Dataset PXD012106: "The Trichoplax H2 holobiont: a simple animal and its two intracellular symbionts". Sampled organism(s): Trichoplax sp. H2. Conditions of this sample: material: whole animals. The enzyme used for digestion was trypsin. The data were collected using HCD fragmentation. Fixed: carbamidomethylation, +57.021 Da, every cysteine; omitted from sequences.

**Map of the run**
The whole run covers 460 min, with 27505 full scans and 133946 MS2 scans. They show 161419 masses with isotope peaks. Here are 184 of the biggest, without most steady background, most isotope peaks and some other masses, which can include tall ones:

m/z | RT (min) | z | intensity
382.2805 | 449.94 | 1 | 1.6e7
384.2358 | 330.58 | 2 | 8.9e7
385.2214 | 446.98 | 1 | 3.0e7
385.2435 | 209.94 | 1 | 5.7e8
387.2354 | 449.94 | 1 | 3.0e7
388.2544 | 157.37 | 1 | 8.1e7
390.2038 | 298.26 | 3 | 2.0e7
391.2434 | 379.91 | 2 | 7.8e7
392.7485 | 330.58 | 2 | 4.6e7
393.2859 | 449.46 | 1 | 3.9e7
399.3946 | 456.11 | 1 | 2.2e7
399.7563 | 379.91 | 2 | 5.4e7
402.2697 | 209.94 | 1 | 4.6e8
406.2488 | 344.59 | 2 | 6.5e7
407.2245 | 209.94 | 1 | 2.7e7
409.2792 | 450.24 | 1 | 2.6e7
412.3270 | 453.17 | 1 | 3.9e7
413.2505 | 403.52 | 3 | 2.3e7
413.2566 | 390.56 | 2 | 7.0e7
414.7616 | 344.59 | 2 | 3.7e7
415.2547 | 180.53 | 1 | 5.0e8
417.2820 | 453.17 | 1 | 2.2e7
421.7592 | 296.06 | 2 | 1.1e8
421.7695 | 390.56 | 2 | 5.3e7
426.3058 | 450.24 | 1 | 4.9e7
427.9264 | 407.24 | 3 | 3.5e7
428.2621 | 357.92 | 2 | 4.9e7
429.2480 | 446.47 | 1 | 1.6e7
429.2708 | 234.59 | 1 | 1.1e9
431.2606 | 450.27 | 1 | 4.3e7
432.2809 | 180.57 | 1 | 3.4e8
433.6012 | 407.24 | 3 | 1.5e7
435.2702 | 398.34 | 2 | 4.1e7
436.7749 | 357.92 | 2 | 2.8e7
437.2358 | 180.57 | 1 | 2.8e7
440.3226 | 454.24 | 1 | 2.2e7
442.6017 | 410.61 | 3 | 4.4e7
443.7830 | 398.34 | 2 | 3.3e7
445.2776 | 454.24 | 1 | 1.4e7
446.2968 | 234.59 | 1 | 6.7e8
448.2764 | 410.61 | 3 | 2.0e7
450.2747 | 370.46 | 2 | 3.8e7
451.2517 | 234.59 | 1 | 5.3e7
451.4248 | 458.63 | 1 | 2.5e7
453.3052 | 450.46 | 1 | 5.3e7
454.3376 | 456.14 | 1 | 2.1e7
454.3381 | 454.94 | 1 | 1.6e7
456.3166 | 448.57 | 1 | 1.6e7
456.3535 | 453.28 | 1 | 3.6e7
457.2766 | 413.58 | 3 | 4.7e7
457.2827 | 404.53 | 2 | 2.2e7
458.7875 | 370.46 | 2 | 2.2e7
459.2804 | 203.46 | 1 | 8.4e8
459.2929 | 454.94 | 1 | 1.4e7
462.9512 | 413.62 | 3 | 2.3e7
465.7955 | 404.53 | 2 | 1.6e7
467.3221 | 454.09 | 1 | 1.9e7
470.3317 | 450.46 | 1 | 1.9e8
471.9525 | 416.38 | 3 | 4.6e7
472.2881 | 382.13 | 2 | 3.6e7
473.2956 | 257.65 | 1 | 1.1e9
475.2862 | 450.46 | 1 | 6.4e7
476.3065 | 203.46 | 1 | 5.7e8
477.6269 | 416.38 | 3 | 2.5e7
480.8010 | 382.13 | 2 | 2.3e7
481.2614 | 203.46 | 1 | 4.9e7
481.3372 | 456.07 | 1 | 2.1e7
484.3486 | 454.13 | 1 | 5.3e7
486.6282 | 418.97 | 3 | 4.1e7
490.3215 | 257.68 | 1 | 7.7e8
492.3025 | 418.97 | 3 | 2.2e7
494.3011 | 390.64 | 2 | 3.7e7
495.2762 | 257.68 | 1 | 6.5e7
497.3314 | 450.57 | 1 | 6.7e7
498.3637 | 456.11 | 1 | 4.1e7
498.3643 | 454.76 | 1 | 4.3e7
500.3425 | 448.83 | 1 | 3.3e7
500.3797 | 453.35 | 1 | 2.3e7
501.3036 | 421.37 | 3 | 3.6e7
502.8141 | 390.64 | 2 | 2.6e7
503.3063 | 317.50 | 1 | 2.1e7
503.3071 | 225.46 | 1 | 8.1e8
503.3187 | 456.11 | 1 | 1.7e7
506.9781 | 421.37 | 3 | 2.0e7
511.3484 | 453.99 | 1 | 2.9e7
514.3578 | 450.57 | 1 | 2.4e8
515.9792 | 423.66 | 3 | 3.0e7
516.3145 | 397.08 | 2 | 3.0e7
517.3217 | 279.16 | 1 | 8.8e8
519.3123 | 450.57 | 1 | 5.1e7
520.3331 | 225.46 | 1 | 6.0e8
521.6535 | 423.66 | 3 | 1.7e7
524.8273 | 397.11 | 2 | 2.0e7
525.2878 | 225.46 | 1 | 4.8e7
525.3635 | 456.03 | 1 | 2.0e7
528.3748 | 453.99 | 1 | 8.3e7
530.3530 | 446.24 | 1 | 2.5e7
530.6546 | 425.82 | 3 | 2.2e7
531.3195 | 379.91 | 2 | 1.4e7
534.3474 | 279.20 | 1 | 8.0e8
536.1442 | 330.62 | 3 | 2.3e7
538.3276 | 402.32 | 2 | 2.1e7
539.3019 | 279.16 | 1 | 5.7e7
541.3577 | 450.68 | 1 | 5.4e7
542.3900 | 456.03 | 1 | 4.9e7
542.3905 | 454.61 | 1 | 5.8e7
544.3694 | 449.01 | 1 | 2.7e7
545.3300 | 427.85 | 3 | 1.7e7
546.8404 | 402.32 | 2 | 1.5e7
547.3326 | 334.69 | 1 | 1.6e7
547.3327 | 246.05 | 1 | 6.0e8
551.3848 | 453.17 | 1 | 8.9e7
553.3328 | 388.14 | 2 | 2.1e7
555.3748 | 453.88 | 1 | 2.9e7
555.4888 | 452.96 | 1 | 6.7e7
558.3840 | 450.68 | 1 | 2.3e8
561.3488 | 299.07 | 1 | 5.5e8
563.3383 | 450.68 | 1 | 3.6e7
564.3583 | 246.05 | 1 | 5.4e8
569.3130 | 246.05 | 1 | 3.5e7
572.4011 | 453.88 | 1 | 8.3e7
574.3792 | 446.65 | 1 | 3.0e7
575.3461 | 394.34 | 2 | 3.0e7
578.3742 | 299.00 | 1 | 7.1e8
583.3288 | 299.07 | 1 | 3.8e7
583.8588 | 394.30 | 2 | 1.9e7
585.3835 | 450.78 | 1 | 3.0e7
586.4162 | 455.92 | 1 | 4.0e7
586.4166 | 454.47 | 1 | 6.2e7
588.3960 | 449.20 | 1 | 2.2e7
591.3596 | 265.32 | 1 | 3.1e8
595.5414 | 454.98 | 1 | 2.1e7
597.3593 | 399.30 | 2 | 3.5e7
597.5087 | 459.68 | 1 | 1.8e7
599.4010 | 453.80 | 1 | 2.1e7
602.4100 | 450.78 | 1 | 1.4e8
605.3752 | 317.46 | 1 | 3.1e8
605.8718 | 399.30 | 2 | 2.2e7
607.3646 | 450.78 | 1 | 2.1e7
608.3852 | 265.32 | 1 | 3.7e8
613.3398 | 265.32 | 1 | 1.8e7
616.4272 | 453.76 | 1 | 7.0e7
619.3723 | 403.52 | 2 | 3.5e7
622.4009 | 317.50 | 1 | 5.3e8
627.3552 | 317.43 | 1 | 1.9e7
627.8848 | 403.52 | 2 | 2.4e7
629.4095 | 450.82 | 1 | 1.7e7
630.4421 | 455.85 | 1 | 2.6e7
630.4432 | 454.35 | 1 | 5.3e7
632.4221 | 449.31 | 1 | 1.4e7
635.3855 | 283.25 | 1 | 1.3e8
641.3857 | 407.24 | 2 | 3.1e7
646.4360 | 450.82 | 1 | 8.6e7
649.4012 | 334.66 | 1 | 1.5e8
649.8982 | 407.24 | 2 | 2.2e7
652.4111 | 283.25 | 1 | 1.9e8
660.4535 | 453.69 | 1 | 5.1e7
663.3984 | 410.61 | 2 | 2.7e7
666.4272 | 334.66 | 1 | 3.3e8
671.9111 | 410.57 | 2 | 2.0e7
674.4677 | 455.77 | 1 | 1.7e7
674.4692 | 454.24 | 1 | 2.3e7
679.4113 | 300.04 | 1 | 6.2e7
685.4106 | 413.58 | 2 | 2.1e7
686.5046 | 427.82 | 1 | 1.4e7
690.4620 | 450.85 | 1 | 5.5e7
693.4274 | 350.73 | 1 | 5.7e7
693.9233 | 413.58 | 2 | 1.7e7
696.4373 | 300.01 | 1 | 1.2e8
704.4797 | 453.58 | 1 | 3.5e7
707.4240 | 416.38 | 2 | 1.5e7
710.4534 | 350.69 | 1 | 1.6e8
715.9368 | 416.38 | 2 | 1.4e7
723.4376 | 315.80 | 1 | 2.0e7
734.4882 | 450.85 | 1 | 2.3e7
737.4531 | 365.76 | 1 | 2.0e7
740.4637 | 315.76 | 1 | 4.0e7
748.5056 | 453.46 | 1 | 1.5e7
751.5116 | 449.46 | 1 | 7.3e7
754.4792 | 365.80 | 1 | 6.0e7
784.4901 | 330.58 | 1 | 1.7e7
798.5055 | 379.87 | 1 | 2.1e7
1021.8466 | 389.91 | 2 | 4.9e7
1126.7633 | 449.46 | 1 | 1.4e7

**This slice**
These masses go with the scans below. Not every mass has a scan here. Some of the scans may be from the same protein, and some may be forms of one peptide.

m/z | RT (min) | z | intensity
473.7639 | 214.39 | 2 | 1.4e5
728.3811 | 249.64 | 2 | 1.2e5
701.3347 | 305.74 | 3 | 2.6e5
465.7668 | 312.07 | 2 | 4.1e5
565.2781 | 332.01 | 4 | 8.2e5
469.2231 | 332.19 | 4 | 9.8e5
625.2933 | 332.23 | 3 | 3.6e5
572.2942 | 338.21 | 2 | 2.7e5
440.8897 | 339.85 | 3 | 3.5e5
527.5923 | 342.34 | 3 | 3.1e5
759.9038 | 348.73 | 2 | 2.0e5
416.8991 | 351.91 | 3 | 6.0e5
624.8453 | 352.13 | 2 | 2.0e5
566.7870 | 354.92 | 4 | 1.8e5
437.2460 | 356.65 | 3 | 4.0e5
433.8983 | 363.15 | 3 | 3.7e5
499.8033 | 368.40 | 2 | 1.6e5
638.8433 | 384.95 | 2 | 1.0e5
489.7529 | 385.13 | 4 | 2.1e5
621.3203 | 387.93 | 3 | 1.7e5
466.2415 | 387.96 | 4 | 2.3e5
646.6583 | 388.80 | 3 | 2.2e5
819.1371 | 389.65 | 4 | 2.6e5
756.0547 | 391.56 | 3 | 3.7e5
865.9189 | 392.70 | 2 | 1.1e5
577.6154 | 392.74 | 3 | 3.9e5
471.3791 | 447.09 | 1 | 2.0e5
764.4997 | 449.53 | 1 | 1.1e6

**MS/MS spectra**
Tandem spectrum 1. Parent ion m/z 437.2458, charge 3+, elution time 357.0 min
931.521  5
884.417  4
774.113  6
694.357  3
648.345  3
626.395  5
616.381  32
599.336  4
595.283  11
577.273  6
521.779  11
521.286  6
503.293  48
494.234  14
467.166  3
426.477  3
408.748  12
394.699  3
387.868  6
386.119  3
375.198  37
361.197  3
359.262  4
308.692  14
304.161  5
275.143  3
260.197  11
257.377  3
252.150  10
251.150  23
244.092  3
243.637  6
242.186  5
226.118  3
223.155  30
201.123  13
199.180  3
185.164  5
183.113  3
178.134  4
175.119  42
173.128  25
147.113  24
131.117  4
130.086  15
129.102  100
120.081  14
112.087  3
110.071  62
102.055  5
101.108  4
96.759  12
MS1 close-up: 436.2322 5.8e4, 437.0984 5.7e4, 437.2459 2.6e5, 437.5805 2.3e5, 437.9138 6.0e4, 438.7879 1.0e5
Fragment matches:
  101.11 imm K
  102.06 imm E
  110.07 imm H
  112.09 imm R-NH3
  173.13 int. TV-CO
  175.12 y1
  183.11 int. TV-H2O
  201.12 int. TV
  223.16 a2
  242.19 int. LK
  243.64 y4-NH3++
  244.09 int. QD
  251.15 b2
  252.15 y4++
  304.16 y2
  308.69 y5++
  361.20 b3-H2O
  375.20 y3
  408.75 y7++
  494.23 b4
  503.29 y4
  521.29 y9-H2O++
  521.78 y9-NH3++
  577.27 b5-H2O
  595.28 b5
  616.38 y5
  694.36 b6
  931.52 y8
Call: HIQDTVLKAER (99%)
Source protein: SH3 domain-containing protein (TRIADDRAFT_59818, B3S6I6, Trichoplax adhaerens)

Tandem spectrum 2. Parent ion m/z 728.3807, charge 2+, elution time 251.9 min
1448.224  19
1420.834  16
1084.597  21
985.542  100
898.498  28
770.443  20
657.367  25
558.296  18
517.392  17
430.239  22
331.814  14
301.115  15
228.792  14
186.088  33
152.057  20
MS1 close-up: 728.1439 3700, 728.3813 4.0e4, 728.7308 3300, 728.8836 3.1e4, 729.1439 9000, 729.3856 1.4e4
Fragment matches:
  186.09 b2
  301.12 int. NAD
  430.24 y4
  558.30 y5
  657.37 y6
  770.44 y7
  898.50 y9
  985.54 y10
  1084.60 y11
Call: ANADVSGAIVQPASR (99%)
Source protein: Peptidase M15C domain-containing protein (TRIADDRAFT_64380, B3SC14, Trichoplax adhaerens)

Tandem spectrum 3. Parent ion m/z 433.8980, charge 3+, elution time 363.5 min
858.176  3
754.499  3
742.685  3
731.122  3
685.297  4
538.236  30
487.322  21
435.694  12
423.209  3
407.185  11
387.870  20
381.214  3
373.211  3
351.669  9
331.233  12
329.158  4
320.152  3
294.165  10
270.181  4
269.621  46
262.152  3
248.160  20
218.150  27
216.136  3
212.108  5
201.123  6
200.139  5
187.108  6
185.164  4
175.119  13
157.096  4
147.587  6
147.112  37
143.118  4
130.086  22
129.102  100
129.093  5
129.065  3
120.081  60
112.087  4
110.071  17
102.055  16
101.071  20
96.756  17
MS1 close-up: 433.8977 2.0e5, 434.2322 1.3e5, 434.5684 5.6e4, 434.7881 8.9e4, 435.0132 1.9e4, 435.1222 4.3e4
Fragment matches:
  101.07 imm Q
  102.06 imm E
  110.07 imm H
  112.09 imm R-NH3
  120.08 imm F
  129.10 y1-H2O
  130.09 y1-NH3
  147.11 y1
  147.59 b2++
  157.10 int. GV
  200.14 y2-H2O
  201.12 y2-NH3
  212.11 b3++
  218.15 y2
  269.62 b4++
  270.18 int. GVI
  294.17 b2
  331.23 y3
  373.21 y7-NH3++
  407.19 b6++
  423.21 b3
  435.69 b7++
  487.32 y5
  538.24 b4
  685.30 b5
Call: RHEDFQGVIAK (99%)
Source protein: SH3 domain-containing protein (TRIADDRAFT_59818, B3S6I6, Trichoplax adhaerens)

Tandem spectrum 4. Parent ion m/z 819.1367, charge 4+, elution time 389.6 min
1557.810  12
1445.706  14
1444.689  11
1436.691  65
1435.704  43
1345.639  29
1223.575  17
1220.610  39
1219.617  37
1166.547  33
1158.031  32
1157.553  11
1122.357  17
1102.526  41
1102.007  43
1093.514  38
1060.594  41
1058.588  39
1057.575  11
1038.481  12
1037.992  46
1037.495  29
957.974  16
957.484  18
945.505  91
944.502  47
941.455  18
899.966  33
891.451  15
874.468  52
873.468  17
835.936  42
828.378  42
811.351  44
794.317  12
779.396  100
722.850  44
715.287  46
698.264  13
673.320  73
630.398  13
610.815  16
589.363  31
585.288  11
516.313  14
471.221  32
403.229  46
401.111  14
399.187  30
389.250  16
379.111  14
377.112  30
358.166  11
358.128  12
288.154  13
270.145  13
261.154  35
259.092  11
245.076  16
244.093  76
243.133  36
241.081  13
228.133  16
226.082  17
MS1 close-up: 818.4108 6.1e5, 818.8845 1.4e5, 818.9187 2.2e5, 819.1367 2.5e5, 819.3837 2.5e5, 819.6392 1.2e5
Fragment matches:
  226.08 b2-H2O
  228.13 int. NL
  241.08 int. EE-H2O
  243.13 int. EL
  244.09 b2
  245.08 int. DE
  259.09 int. EE
  261.15 y2
  389.25 y3
  471.22 b4
  589.36 y5
  673.32 y12++
  698.26 b6-NH3
  715.29 b6
  722.85 y13++
  779.40 y14++
  811.35 b7-NH3
  828.38 b7
  835.94 y15++
  891.45 y16-NH3++
  899.97 y16++
  941.46 b8
  957.48 y17++
  1037.50 y18++
  1037.99 y18++ M+1
  1093.51 y19-NH3++
  1102.01 y19++
  1157.55 y20-H2O++
  1158.03 y20-NH3++
  1166.55 y20++
  1345.64 y12
  1444.69 y13
  1557.81 y14
Call: NENLDELLEECDQLLVSDHQSSDSIKNK with an M+1 precursor (99%)
Source protein: SH3 domain-containing protein (TRIADDRAFT_59818, B3S6I6, Trichoplax adhaerens)

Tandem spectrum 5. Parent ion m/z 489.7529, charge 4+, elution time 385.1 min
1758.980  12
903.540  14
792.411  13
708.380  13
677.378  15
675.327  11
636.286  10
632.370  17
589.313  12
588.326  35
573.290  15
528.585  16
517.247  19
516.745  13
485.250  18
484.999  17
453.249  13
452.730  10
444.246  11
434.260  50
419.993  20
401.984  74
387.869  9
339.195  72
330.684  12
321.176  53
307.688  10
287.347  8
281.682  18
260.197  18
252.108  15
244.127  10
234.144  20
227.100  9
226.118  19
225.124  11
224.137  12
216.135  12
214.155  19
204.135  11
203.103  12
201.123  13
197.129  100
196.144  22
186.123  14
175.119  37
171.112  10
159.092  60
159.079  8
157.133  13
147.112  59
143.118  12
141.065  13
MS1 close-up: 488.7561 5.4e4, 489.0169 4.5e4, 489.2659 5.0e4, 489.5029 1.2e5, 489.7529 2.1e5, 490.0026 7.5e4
Fragment matches:
  147.11 y1
  159.09 imm W
  201.12 int. LS
  214.16 a2
  216.14 y2-H2O
  224.14 b2-H2O
  225.12 b2-NH3
  234.14 y2
  244.13 int. DK
  252.11 int. NH
  281.68 y5++
  321.18 y3
  330.68 y6-NH3++
  339.20 y6++
  434.26 y4
  444.25 y8-H2O++
  453.25 y8++
  485.00 parent-H2O++++
  485.25 parent-H2O++++ M+1
  516.75 b8-H2O++
  517.25 b8-H2O++ M+1
  573.29 b9-H2O++
  588.33 b5-H2O
  589.31 b5-NH3
  675.33 y11++
  677.38 y6
  792.41 b6
Call: QLLNHWEELDDKLSSK with an M+1 precursor (99%)
Source protein: SH3 domain-containing protein (TRIADDRAFT_59818, B3S6I6, Trichoplax adhaerens)

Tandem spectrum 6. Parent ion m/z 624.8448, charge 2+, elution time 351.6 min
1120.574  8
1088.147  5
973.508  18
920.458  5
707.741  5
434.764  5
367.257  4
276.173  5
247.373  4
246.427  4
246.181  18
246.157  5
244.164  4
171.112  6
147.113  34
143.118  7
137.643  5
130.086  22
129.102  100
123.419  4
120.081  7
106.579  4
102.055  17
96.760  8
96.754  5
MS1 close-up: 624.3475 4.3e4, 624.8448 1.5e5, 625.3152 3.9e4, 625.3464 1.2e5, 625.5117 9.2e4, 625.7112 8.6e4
Fragment matches:
  102.06 imm E
  120.08 imm F
  129.10 y1-H2O
  130.09 y1-NH3
  147.11 y1
  246.18 y2
  276.17 b2
  973.51 y8
  1120.57 y9
Call: KFEEVQIEVK (90%)
Source protein: SH3 domain-containing protein (TRIADDRAFT_59818, B3S6I6, Trichoplax adhaerens)

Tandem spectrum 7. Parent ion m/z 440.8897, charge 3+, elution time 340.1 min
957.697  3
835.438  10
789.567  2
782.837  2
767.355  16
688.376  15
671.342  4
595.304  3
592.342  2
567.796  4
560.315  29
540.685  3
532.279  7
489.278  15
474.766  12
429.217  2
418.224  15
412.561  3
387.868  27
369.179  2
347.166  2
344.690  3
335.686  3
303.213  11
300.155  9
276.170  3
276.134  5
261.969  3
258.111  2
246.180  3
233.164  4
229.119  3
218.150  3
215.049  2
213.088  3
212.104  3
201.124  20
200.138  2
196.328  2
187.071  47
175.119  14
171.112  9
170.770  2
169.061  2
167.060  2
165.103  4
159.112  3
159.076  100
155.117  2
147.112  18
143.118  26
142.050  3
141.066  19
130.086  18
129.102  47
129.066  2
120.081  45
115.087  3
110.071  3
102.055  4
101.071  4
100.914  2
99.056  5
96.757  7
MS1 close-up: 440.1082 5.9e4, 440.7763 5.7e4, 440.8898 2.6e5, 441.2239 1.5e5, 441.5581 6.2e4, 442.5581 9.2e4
Fragment matches:
  101.07 imm Q
  102.06 imm E
  120.08 imm F
  129.07 int. AG
  159.08 a2
  169.06 b2-H2O
  175.12 y1
  187.07 b2
  201.12 int. DL-CO
  229.12 int. DL
  258.11 b3
  276.13 int. FQ
  300.16 int. ADL
  303.21 y2
  335.69 y6-H2O++
  344.69 y6++
  418.22 y7++
  474.77 y8++
  489.28 y4
  532.28 y9++
  560.32 y5
  567.80 y10++
  671.34 y6-NH3
  688.38 y6
  835.44 y7
Call: DAADLFQAGEKR (99%)
Source protein: Annexin (TRIADDRAFT_57118, B3S0N9, Trichoplax adhaerens)

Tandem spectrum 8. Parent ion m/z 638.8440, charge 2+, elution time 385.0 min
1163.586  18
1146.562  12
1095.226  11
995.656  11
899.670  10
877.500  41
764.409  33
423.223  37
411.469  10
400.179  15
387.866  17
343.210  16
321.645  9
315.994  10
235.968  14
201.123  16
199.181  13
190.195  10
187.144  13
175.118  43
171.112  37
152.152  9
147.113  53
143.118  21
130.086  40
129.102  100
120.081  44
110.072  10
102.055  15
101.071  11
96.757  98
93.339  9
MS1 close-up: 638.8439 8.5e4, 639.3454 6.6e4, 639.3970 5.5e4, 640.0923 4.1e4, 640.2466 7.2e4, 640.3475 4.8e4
Fragment matches:
  102.06 imm E
  120.08 imm F
  129.10 y1-H2O
  130.09 y1-NH3
  143.12 a2
  147.11 y1
  171.11 b2
  400.18 b4
  423.22 y3
  764.41 y6
  877.50 y7
  1146.56 y10-NH3
  1163.59 y10
Call: LGNDLDLLFEK (99%)
Source protein: non-specific serine/threonine protein kinase (TRIADDRAFT_19437, B3RJS7, Trichoplax adhaerens)

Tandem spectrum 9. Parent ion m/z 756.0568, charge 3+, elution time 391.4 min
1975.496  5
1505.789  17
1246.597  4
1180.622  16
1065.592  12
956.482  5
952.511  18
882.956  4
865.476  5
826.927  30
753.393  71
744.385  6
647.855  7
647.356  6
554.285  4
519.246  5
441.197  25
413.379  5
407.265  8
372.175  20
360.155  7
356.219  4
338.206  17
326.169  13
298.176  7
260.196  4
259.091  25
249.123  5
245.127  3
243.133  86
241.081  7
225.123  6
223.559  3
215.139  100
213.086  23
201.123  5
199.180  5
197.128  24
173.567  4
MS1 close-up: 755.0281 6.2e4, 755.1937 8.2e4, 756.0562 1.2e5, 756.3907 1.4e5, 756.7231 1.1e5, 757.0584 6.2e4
Fragment matches:
  201.12 int. IS
  213.09 int. PD
  215.14 a2
  225.12 b2-H2O
  241.08 int. EE-H2O
  243.13 b2
  245.13 int. FP
  259.09 int. EE
  260.20 y2
  326.17 int. PDI
  338.21 b3-H2O
  356.22 b3
  360.16 int. FPD
  372.18 int. LEE
  407.27 y3
  441.20 int. PDID
  519.25 int. LEEF
  554.29 int. PDIDI
  647.36 y11++
  647.86 y11++ M+1
  744.39 y13-H2O++
  753.39 y13++
  826.93 y14++
  865.48 y7
  952.51 y8
  1065.59 y9
  1180.62 y10
  1505.79 y13
Call: ELLEEFPDIDISSQKDFIK (99%)
Source protein: DEK-C domain-containing protein (TRIADDRAFT_57904, B3S228, Trichoplax adhaerens)

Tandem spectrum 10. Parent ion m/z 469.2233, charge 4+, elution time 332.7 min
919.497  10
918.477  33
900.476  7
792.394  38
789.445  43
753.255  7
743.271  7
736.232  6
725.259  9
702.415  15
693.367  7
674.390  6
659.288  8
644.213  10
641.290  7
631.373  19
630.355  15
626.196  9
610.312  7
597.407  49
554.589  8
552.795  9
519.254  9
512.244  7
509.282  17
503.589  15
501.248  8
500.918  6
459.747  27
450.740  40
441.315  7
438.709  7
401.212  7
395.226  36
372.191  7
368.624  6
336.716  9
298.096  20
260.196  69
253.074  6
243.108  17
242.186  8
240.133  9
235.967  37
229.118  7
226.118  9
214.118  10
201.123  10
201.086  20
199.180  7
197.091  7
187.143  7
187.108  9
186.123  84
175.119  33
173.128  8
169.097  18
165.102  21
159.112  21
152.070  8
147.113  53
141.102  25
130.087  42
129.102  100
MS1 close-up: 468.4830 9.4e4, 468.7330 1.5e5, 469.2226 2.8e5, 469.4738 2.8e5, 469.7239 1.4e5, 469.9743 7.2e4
Fragment matches:
  129.10 y1-H2O
  130.09 y1-NH3
  147.11 y1
  159.11 int. SV-CO
  169.10 int. SV-H2O
  186.12 a2
  187.11 int. SV
  197.09 b2-NH3
  201.12 int. VE-CO
  214.12 b2
  229.12 int. VE
  242.19 y2-H2O
  260.20 y2
  298.10 int. CH
  395.23 y7++
  401.21 int. SANK
  450.74 y8-H2O++
  459.75 y8++
  500.92 y14+++
  501.25 y14+++ M+1
  509.28 y9++
  552.80 y10++
  610.31 y11++
  631.37 y5
  702.42 y6
  753.26 b7-NH3
  789.45 y7
  900.48 y8-H2O
Call: NVCHGSDSVESANKEIK (99%)
Source protein: Nucleoside diphosphate kinase (TRIADDRAFT_49508, B3S5J6, Trichoplax adhaerens)

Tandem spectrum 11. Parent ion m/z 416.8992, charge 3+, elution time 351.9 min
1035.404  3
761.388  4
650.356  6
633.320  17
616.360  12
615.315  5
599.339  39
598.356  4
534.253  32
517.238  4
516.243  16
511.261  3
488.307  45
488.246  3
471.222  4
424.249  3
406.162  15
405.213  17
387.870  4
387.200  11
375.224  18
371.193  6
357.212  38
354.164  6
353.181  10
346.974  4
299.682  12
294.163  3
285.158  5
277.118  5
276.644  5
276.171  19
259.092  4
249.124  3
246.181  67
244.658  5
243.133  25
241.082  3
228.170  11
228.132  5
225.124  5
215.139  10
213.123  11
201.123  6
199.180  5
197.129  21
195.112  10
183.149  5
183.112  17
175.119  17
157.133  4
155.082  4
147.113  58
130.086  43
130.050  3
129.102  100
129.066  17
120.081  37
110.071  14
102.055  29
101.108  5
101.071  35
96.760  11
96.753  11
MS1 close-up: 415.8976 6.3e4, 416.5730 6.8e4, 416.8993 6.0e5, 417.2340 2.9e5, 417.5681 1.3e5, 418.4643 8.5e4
Same neutral mass as scan 6, at another charge and at about the same time. Shared peaks include that scan's b2, y1 and y2.
Fragment matches:
  101.07 imm Q
  101.11 a1
  102.06 imm E
  120.08 imm F
  129.10 y1-H2O
  130.09 y1-NH3
  147.11 y1
  215.14 int. IE-CO
  225.12 int. IE-H2O
  228.13 int. VQ
  228.17 y2-H2O
  241.08 int. EE-H2O
  243.13 int. IE
  244.66 y4++
  246.18 y2
  249.12 int. FE-CO
  259.09 int. EE
  276.17 b2
  277.12 int. FE
  299.68 y5-H2O++
  353.18 int. QIE-H2O
  357.21 y3-H2O
  371.19 int. QIE
  375.22 y3
  387.20 b3-H2O
  405.21 b3
  406.16 int. FEE
  488.31 y4
  516.24 b4-H2O
  534.25 b4
  598.36 y5-H2O
  599.34 y5-NH3
  615.32 b5-H2O
  616.36 y5
  633.32 b5
  761.39 b6
Call: KFEEVQIEVK (99%)
Source protein: SH3 domain-containing protein (TRIADDRAFT_59818, B3S6I6, Trichoplax adhaerens)

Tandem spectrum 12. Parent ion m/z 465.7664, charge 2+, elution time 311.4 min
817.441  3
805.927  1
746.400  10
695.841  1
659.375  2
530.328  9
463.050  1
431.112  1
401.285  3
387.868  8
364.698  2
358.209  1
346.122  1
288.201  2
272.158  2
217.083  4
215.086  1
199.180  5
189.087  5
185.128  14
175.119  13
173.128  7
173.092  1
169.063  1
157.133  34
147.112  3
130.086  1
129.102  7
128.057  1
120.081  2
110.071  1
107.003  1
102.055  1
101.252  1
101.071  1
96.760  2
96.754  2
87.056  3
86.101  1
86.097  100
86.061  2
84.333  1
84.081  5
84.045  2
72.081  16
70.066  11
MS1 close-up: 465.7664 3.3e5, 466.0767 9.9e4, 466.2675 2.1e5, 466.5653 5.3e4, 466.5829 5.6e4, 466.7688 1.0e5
Fragment matches:
  84.05 imm E-H2O
  86.10 imm L/I
  102.06 imm E
  157.13 a2
  175.12 y1
  185.13 b2
  189.09 int. SE-CO
  217.08 int. SE
  272.16 b3
  288.20 y2
  346.12 int. SEE
  364.70 y6-H2O++
  401.29 y3
  530.33 y4
  659.38 y5
  746.40 y6
  817.44 y7
Call: LASEELLR (99%)
Source protein: Nucleoside diphosphate kinase (TRIADDRAFT_49508, B3S5J6, Trichoplax adhaerens)

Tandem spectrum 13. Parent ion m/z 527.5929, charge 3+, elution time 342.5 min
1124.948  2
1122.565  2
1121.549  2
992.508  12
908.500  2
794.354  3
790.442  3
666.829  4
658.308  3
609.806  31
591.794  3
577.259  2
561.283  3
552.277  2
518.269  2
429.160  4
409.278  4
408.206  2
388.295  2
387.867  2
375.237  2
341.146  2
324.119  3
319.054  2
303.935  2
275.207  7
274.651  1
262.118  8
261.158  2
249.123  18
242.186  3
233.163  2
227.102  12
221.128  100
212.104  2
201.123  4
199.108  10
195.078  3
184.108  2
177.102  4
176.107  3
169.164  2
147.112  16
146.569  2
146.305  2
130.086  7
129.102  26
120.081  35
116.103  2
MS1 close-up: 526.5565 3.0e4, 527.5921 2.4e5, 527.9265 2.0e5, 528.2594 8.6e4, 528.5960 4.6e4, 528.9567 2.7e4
Fragment matches:
  120.08 imm F
  129.10 y1-H2O
  130.09 y1-NH3
  147.11 y1
  184.11 int. NP-CO
  199.11 int. PE-CO
  212.10 int. NP
  221.13 a2
  227.10 int. PE
  242.19 int. LK
  249.12 b2
  262.12 int. FN
  275.21 y2
  341.15 int. NPE
  388.30 y3
  429.16 int. PESD
  552.28 y9-H2O++
  561.28 y9++
  609.81 y10++
  658.31 y11-NH3++
  666.83 y11++
  790.44 y6
  992.51 y8
  1121.55 y9
Call: TFNPESDCEILKK (99%)
Source protein: Annexin (TRIADDRAFT_57118, B3S0N9, Trichoplax adhaerens)

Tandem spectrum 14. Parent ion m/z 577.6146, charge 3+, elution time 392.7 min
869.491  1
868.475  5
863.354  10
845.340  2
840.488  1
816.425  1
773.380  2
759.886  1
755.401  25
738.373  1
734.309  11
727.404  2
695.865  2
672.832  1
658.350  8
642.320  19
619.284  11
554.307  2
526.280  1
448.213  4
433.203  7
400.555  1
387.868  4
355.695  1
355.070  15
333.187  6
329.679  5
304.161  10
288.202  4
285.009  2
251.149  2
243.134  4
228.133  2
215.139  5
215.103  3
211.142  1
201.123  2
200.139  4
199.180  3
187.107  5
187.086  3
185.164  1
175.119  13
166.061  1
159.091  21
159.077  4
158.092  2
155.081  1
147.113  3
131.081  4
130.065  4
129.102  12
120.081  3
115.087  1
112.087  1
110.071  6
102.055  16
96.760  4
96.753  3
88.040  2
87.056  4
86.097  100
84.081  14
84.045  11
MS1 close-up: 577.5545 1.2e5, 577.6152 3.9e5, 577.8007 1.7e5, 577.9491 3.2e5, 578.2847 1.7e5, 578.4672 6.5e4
Fragment matches:
  84.05 imm E-H2O
  86.10 imm L/I
  87.06 a1
  88.04 imm D
  102.06 imm E
  112.09 imm R-NH3
  158.09 y1-NH3
  159.09 imm W
  175.12 y1
  200.14 a2
  215.14 int. EL-CO
  228.13 b2
  243.13 int. EL
  304.16 y2
  433.20 y3
  619.28 y4
  642.32 b5
  727.40 a6
  734.31 y5
  738.37 b6-NH3
  755.40 b6
  845.34 y6-H2O
  863.35 y6
Call: NLREELLEDWEER (99%)
Source protein: SH3 domain-containing protein (TRIADDRAFT_59818, B3S6I6, Trichoplax adhaerens)

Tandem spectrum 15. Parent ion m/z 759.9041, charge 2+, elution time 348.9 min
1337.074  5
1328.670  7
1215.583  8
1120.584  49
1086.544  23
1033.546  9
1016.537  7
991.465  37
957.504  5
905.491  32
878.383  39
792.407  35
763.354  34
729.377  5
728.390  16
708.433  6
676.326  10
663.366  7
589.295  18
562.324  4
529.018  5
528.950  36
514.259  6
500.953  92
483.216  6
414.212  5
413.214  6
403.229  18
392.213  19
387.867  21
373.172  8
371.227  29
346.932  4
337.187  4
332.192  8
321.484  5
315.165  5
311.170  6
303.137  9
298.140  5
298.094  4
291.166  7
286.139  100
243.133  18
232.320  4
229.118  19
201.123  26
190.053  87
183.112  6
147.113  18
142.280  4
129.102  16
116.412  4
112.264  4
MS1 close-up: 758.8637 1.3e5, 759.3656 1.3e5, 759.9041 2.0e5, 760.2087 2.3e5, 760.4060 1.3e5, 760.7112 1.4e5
Fragment matches:
  129.10 y1-H2O
  147.11 y1
  286.14 b3
  291.17 y3
  373.17 int. GDIS
  392.21 y4
  562.32 y6
  663.37 y7
  792.41 y8
  905.49 y9
  1033.55 y10
  1120.58 y11
Call: LGDISQIETAVTGSK (98%)
Source protein: DEK-C domain-containing protein (TRIADDRAFT_57904, B3S228, Trichoplax adhaerens)

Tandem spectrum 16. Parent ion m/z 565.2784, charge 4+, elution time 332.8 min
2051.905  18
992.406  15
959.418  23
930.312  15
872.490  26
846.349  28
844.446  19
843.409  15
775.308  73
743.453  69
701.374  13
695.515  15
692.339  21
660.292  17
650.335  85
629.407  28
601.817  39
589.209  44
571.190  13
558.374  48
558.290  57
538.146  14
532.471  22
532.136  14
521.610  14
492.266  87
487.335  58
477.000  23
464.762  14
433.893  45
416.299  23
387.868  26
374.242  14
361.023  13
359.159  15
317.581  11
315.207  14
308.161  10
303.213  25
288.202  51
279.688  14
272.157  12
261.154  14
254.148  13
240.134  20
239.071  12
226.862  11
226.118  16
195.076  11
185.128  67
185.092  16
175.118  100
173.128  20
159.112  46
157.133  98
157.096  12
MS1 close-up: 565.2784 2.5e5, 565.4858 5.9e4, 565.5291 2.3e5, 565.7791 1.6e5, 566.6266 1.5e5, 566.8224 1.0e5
Fragment matches:
  157.10 int. PS-CO
  157.13 a2
  175.12 y1
  185.09 int. PS
  185.13 b2
  254.15 b3-H2O
  272.16 b3
  279.69 y5++
  303.21 y2
  315.21 y6++
  416.30 y3
  433.89 y12+++
  487.34 y4
  492.27 y9-H2O++
  558.29 y10++
  558.37 y5
  601.82 y11++
  629.41 y6
  650.34 y12++
  743.45 y7
  872.49 y8
  959.42 b9
Call: LASVKDDDDPSNEENAAAIKR (99%)
Source protein: SH3 domain-containing protein (TRIADDRAFT_59818, B3S6I6, Trichoplax adhaerens)

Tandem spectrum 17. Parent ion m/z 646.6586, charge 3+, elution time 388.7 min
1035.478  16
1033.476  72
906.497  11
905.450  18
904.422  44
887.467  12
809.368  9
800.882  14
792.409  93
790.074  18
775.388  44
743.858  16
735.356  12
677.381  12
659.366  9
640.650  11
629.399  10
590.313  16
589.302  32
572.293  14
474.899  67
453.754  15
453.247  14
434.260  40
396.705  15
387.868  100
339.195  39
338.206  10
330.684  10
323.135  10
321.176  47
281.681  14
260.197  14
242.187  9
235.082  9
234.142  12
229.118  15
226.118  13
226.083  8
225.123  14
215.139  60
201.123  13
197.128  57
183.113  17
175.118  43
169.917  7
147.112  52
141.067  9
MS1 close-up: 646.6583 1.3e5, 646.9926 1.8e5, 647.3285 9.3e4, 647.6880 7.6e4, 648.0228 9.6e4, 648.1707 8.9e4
Fragment matches:
  147.11 y1
  183.11 int. LS-H2O
  197.13 a2
  201.12 int. LS
  225.12 b2
  229.12 int. LD
  234.14 y2
  242.19 int. KL
  281.68 y5++
  321.18 y3
  330.68 y6-NH3++
  338.21 b3
  339.20 y6++
  396.71 y7++
  434.26 y4
  453.25 y8++
  589.30 b5
  640.65 parent-H2O+++
  659.37 y6-H2O
  677.38 y6
  735.36 y12-NH3++
  743.86 y12++
  775.39 b6
  792.41 y7
  800.88 y13++
  904.42 b7
  905.45 y15-NH3++
  1033.48 b8
Call: [Gln->pyro-Glu]-QLLNHWEELDDKLSSK (99%)
Source protein: SH3 domain-containing protein (TRIADDRAFT_59818, B3S6I6, Trichoplax adhaerens)

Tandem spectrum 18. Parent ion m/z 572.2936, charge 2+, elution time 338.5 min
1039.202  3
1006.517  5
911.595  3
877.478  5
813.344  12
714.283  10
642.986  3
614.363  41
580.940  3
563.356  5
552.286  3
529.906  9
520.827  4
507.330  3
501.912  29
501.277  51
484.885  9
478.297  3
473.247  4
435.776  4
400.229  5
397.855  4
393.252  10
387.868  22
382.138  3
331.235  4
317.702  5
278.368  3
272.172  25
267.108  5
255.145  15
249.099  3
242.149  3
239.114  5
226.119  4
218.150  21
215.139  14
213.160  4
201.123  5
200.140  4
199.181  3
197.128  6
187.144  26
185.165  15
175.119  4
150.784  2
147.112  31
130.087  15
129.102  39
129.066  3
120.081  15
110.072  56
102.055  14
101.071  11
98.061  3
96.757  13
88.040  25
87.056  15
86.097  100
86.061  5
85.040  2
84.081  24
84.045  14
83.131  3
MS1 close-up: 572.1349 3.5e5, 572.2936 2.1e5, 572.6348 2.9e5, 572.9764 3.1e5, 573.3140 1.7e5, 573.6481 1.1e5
Against scan 3, the neutral mass is about 156.10 Da lighter. Recurring here: scan 3's y1, y2 and y3. Shifted by that mass: scan 3's b3 to 267.11 (b2 here), b4 to 382.14 (b3 here).
Fragment matches:
  84.05 imm E-H2O
  84.08 imm K-NH3
  86.10 imm L/I
  88.04 imm D
  101.07 imm Q
  102.06 imm E
  110.07 imm H
  120.08 imm F
  129.10 y1-H2O
  130.09 y1-NH3
  147.11 y1
  200.14 y2-H2O
  201.12 y2-NH3
  218.15 y2
  239.11 a2
  249.10 b2-H2O
  267.11 b2
  331.24 y3
  382.14 b3
  714.28 b6
  813.34 b7
  877.48 y8
  1006.52 y9
Call: HEDFQGVIAK (99%)
Source protein: SH3 domain-containing protein (TRIADDRAFT_59818, B3S6I6, Trichoplax adhaerens)

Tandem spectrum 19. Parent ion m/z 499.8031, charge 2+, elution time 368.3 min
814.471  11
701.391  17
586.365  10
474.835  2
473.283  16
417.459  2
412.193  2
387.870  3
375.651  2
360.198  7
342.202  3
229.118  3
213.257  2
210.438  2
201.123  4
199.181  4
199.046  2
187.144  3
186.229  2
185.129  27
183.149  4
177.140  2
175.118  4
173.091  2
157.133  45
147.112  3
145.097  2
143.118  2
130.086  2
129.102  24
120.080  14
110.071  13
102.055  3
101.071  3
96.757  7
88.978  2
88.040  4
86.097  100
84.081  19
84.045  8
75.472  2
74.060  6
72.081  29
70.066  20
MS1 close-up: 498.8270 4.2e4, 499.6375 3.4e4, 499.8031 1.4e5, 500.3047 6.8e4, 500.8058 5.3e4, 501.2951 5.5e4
Fragment matches:
  86.10 imm L/I
  88.04 imm D
  157.13 a2
  175.12 y1
  185.13 b2
  201.12 int. ID-CO
  229.12 int. ID
  342.20 y6-H2O++
  360.20 y3
  473.28 y4
  586.37 y5
  701.39 y6
  814.47 y7
Call: AIIDILANR (99%)
Source protein: Annexin (TRIADDRAFT_57118, B3S0N9, Trichoplax adhaerens)

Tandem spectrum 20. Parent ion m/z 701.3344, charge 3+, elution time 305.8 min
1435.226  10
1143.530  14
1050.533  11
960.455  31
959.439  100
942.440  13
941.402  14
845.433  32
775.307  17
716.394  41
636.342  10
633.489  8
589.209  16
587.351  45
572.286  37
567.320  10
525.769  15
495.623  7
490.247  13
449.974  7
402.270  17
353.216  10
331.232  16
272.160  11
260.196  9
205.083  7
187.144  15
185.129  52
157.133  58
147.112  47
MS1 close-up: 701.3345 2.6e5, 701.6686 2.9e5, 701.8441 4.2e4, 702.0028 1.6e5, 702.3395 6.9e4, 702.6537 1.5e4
Compared with scan 16, the neutral mass is about 156.10 Da lighter. Recurring here: scan 16's b2, b3 and b9. Shifted by that mass: that scan's y2 to 147.11 (y1 here), y3 to 260.20 (y2 here), y4 to 331.23 (y3 here), y5 to 402.27 (y4 here), y7 to 587.35 (y6 here).
Fragment matches:
  147.11 y1
  157.13 a2
  185.13 b2
  260.20 y2
  272.16 b3
  331.23 y3
  353.22 b4-H2O
  402.27 y4
  572.29 y11++
  587.35 y6
  716.39 y7
  845.43 y8
  942.44 y9-NH3
  959.44 b9
  1143.53 b11
Call: LASVKDDDDPSNEENAAAIK (99%)
Source protein: SH3 domain-containing protein (TRIADDRAFT_59818, B3S6I6, Trichoplax adhaerens)

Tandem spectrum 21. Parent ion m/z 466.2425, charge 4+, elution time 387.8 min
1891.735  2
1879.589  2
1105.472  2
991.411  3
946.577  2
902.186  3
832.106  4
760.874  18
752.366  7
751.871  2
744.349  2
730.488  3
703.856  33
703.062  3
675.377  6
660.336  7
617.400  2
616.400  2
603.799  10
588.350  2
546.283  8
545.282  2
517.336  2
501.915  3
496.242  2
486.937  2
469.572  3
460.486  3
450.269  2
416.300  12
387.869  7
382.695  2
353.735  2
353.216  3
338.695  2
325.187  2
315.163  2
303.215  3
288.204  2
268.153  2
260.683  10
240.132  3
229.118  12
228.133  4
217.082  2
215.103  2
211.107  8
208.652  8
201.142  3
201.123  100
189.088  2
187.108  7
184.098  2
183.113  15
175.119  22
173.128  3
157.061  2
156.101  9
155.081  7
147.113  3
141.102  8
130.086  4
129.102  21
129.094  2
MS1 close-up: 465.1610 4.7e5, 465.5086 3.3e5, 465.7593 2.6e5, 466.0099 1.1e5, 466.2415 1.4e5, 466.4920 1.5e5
Fragment matches:
  175.12 y1
  201.12 a2
  208.65 y3++
  211.11 b2-H2O
  228.13 int. LN
  229.12 b2
  303.22 y2
  315.16 int. LNS
  416.30 y3
  469.57 y12+++
  545.28 y14+++
  546.28 y9++
  588.35 y5
  603.80 y10++
  660.34 y11++
  675.38 y6
  703.86 y12++
  751.87 y13-H2O++
  752.37 y13-NH3++
  760.87 y13++
Call: DILNSIDREMSGDLKR (99%)
Source protein: Annexin (TRIADDRAFT_57118, B3S0N9, Trichoplax adhaerens)

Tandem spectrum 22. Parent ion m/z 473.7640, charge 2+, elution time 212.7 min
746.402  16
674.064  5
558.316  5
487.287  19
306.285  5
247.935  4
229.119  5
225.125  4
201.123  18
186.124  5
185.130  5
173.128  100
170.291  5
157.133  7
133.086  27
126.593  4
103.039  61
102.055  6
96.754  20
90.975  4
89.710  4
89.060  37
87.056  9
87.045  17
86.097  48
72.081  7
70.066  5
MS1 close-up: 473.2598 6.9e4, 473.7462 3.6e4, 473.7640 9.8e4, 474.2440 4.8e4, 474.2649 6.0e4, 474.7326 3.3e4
Fragment matches:
  70.07 imm P
  72.08 imm V
  86.10 imm L/I
  173.13 a2
  201.12 b2
  487.29 y5
  558.32 y6
  746.40 y8
Call: SLSTAPSGVK (90%)
Source protein: Peptidase M15C domain-containing protein (TRIADDRAFT_64380, B3SC14, Trichoplax adhaerens)

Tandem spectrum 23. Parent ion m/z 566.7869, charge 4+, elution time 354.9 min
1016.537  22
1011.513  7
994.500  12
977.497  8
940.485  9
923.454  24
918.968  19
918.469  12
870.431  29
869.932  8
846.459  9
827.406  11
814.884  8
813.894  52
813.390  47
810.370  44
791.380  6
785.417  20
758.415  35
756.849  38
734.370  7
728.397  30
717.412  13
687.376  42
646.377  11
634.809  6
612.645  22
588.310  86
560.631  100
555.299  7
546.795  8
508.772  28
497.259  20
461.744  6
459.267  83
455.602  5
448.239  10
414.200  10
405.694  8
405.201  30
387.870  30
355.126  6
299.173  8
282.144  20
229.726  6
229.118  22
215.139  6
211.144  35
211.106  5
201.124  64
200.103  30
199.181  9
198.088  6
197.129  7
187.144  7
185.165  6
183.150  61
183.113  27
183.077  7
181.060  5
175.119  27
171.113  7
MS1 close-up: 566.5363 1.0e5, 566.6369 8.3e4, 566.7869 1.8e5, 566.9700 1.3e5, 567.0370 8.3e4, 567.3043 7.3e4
Fragment matches:
  175.12 y1
  201.12 a2
  211.11 b2-H2O
  229.12 b2
  282.14 b3-H2O
  299.17 int. VAQ
  508.77 y9++
  612.65 y16+++
  634.81 y11++
  734.37 y6
  756.85 y13++
  813.39 y14++
  813.89 y14++ M+1
  869.93 y15++
  870.43 y15++ M+1
  918.47 y16++
  918.97 y16++ M+1
  977.50 b9-H2O
  1016.54 y9
Call: EVAQPLIDEDHPGKETVTER with an M+1 precursor (99%)
Source protein: SH3 domain-containing protein (TRIADDRAFT_59818, B3S6I6, Trichoplax adhaerens)

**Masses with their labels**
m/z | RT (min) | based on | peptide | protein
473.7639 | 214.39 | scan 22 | SLSTAPSGVK | Peptidase M15C domain-containing protein (B3SC14)
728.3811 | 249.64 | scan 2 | ANADVSGAIVQPASR | Peptidase M15C domain-containing protein (B3SC14)
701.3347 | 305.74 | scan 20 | LASVKDDDDPSNEENAAAIK | SH3 domain-containing protein (B3S6I6)
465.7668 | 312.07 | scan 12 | LASEELLR | Nucleoside diphosphate kinase (B3S5J6)
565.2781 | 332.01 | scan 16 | LASVKDDDDPSNEENAAAIKR | SH3 domain-containing protein (B3S6I6)
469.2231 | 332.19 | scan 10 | NVCHGSDSVESANKEIK | Nucleoside diphosphate kinase (B3S5J6)
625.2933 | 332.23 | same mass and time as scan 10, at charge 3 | NVCHGSDSVESANKEIK | Nucleoside diphosphate kinase (B3S5J6)
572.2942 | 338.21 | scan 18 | HEDFQGVIAK | SH3 domain-containing protein (B3S6I6)
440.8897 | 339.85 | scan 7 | DAADLFQAGEKR | Annexin (B3S0N9)
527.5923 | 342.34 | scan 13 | TFNPESDCEILKK | Annexin (B3S0N9)
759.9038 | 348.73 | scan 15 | LGDISQIETAVTGSK | DEK-C domain-containing protein (B3S228)
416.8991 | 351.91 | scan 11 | KFEEVQIEVK | SH3 domain-containing protein (B3S6I6)
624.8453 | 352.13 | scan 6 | KFEEVQIEVK | SH3 domain-containing protein (B3S6I6)
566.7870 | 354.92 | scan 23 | EVAQPLIDEDHPGKETVTER with an M+1 precursor | SH3 domain-containing protein (B3S6I6)
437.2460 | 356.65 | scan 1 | HIQDTVLKAER | SH3 domain-containing protein (B3S6I6)
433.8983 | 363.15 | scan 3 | RHEDFQGVIAK | SH3 domain-containing protein (B3S6I6)
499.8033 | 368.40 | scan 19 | AIIDILANR | Annexin (B3S0N9)
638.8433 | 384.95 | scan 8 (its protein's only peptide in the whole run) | LGNDLDLLFEK | non-specific serine/threonine protein kinase (B3RJS7) (rests on one peptide)
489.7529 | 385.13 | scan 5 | QLLNHWEELDDKLSSK with an M+1 precursor | SH3 domain-containing protein (B3S6I6)
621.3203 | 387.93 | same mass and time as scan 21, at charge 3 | DILNSIDREMSGDLKR | Annexin (B3S0N9)
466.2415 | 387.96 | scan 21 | DILNSIDREMSGDLKR | Annexin (B3S0N9)
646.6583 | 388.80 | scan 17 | [Gln->pyro-Glu]-QLLNHWEELDDKLSSK | SH3 domain-containing protein (B3S6I6)
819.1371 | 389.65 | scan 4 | NENLDELLEECDQLLVSDHQSSDSIKNK with an M+1 precursor | SH3 domain-containing protein (B3S6I6)
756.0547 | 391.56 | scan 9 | ELLEEFPDIDISSQKDFIK | DEK-C domain-containing protein (B3S228)
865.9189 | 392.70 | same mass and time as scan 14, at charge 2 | NLREELLEDWEER | SH3 domain-containing protein (B3S6I6)
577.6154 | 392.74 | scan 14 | NLREELLEDWEER | SH3 domain-containing protein (B3S6I6)
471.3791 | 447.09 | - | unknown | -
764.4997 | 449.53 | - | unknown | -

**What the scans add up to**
- Scans 1, 3, 4, 5, 6, 11, 14, 16, 17, 18, 20 and 23: 10 peptides of SH3 domain-containing protein (TRIADDRAFT_59818, B3S6I6, Trichoplax adhaerens). These scans cover residues 87-97, 129-144, 193-202, 213-232, 278-298, 416-443, 457-469 and 564-574 of its 2413 residues.
- Scans 2 and 22: 2 peptides of Peptidase M15C domain-containing protein (TRIADDRAFT_64380, B3SC14, Trichoplax adhaerens). These scans cover residues 146-160 and 189-198 of its 248 residues.
- Scans 7, 13, 19 and 21: 4 peptides of Annexin (TRIADDRAFT_57118, B3S0N9, Trichoplax adhaerens). These scans cover residues 20-32, 43-51, 179-190 and 224-239 of its 323 residues.
- Scans 9 and 15: 2 peptides of DEK-C domain-containing protein (TRIADDRAFT_57904, B3S228, Trichoplax adhaerens). These scans cover residues 67-81 and 263-281 of its 306 residues.
- Scans 10 and 12: 2 peptides of Nucleoside diphosphate kinase (TRIADDRAFT_49508, B3S5J6, Trichoplax adhaerens). These scans cover residues 41-48 and 114-130 of its 151 residues.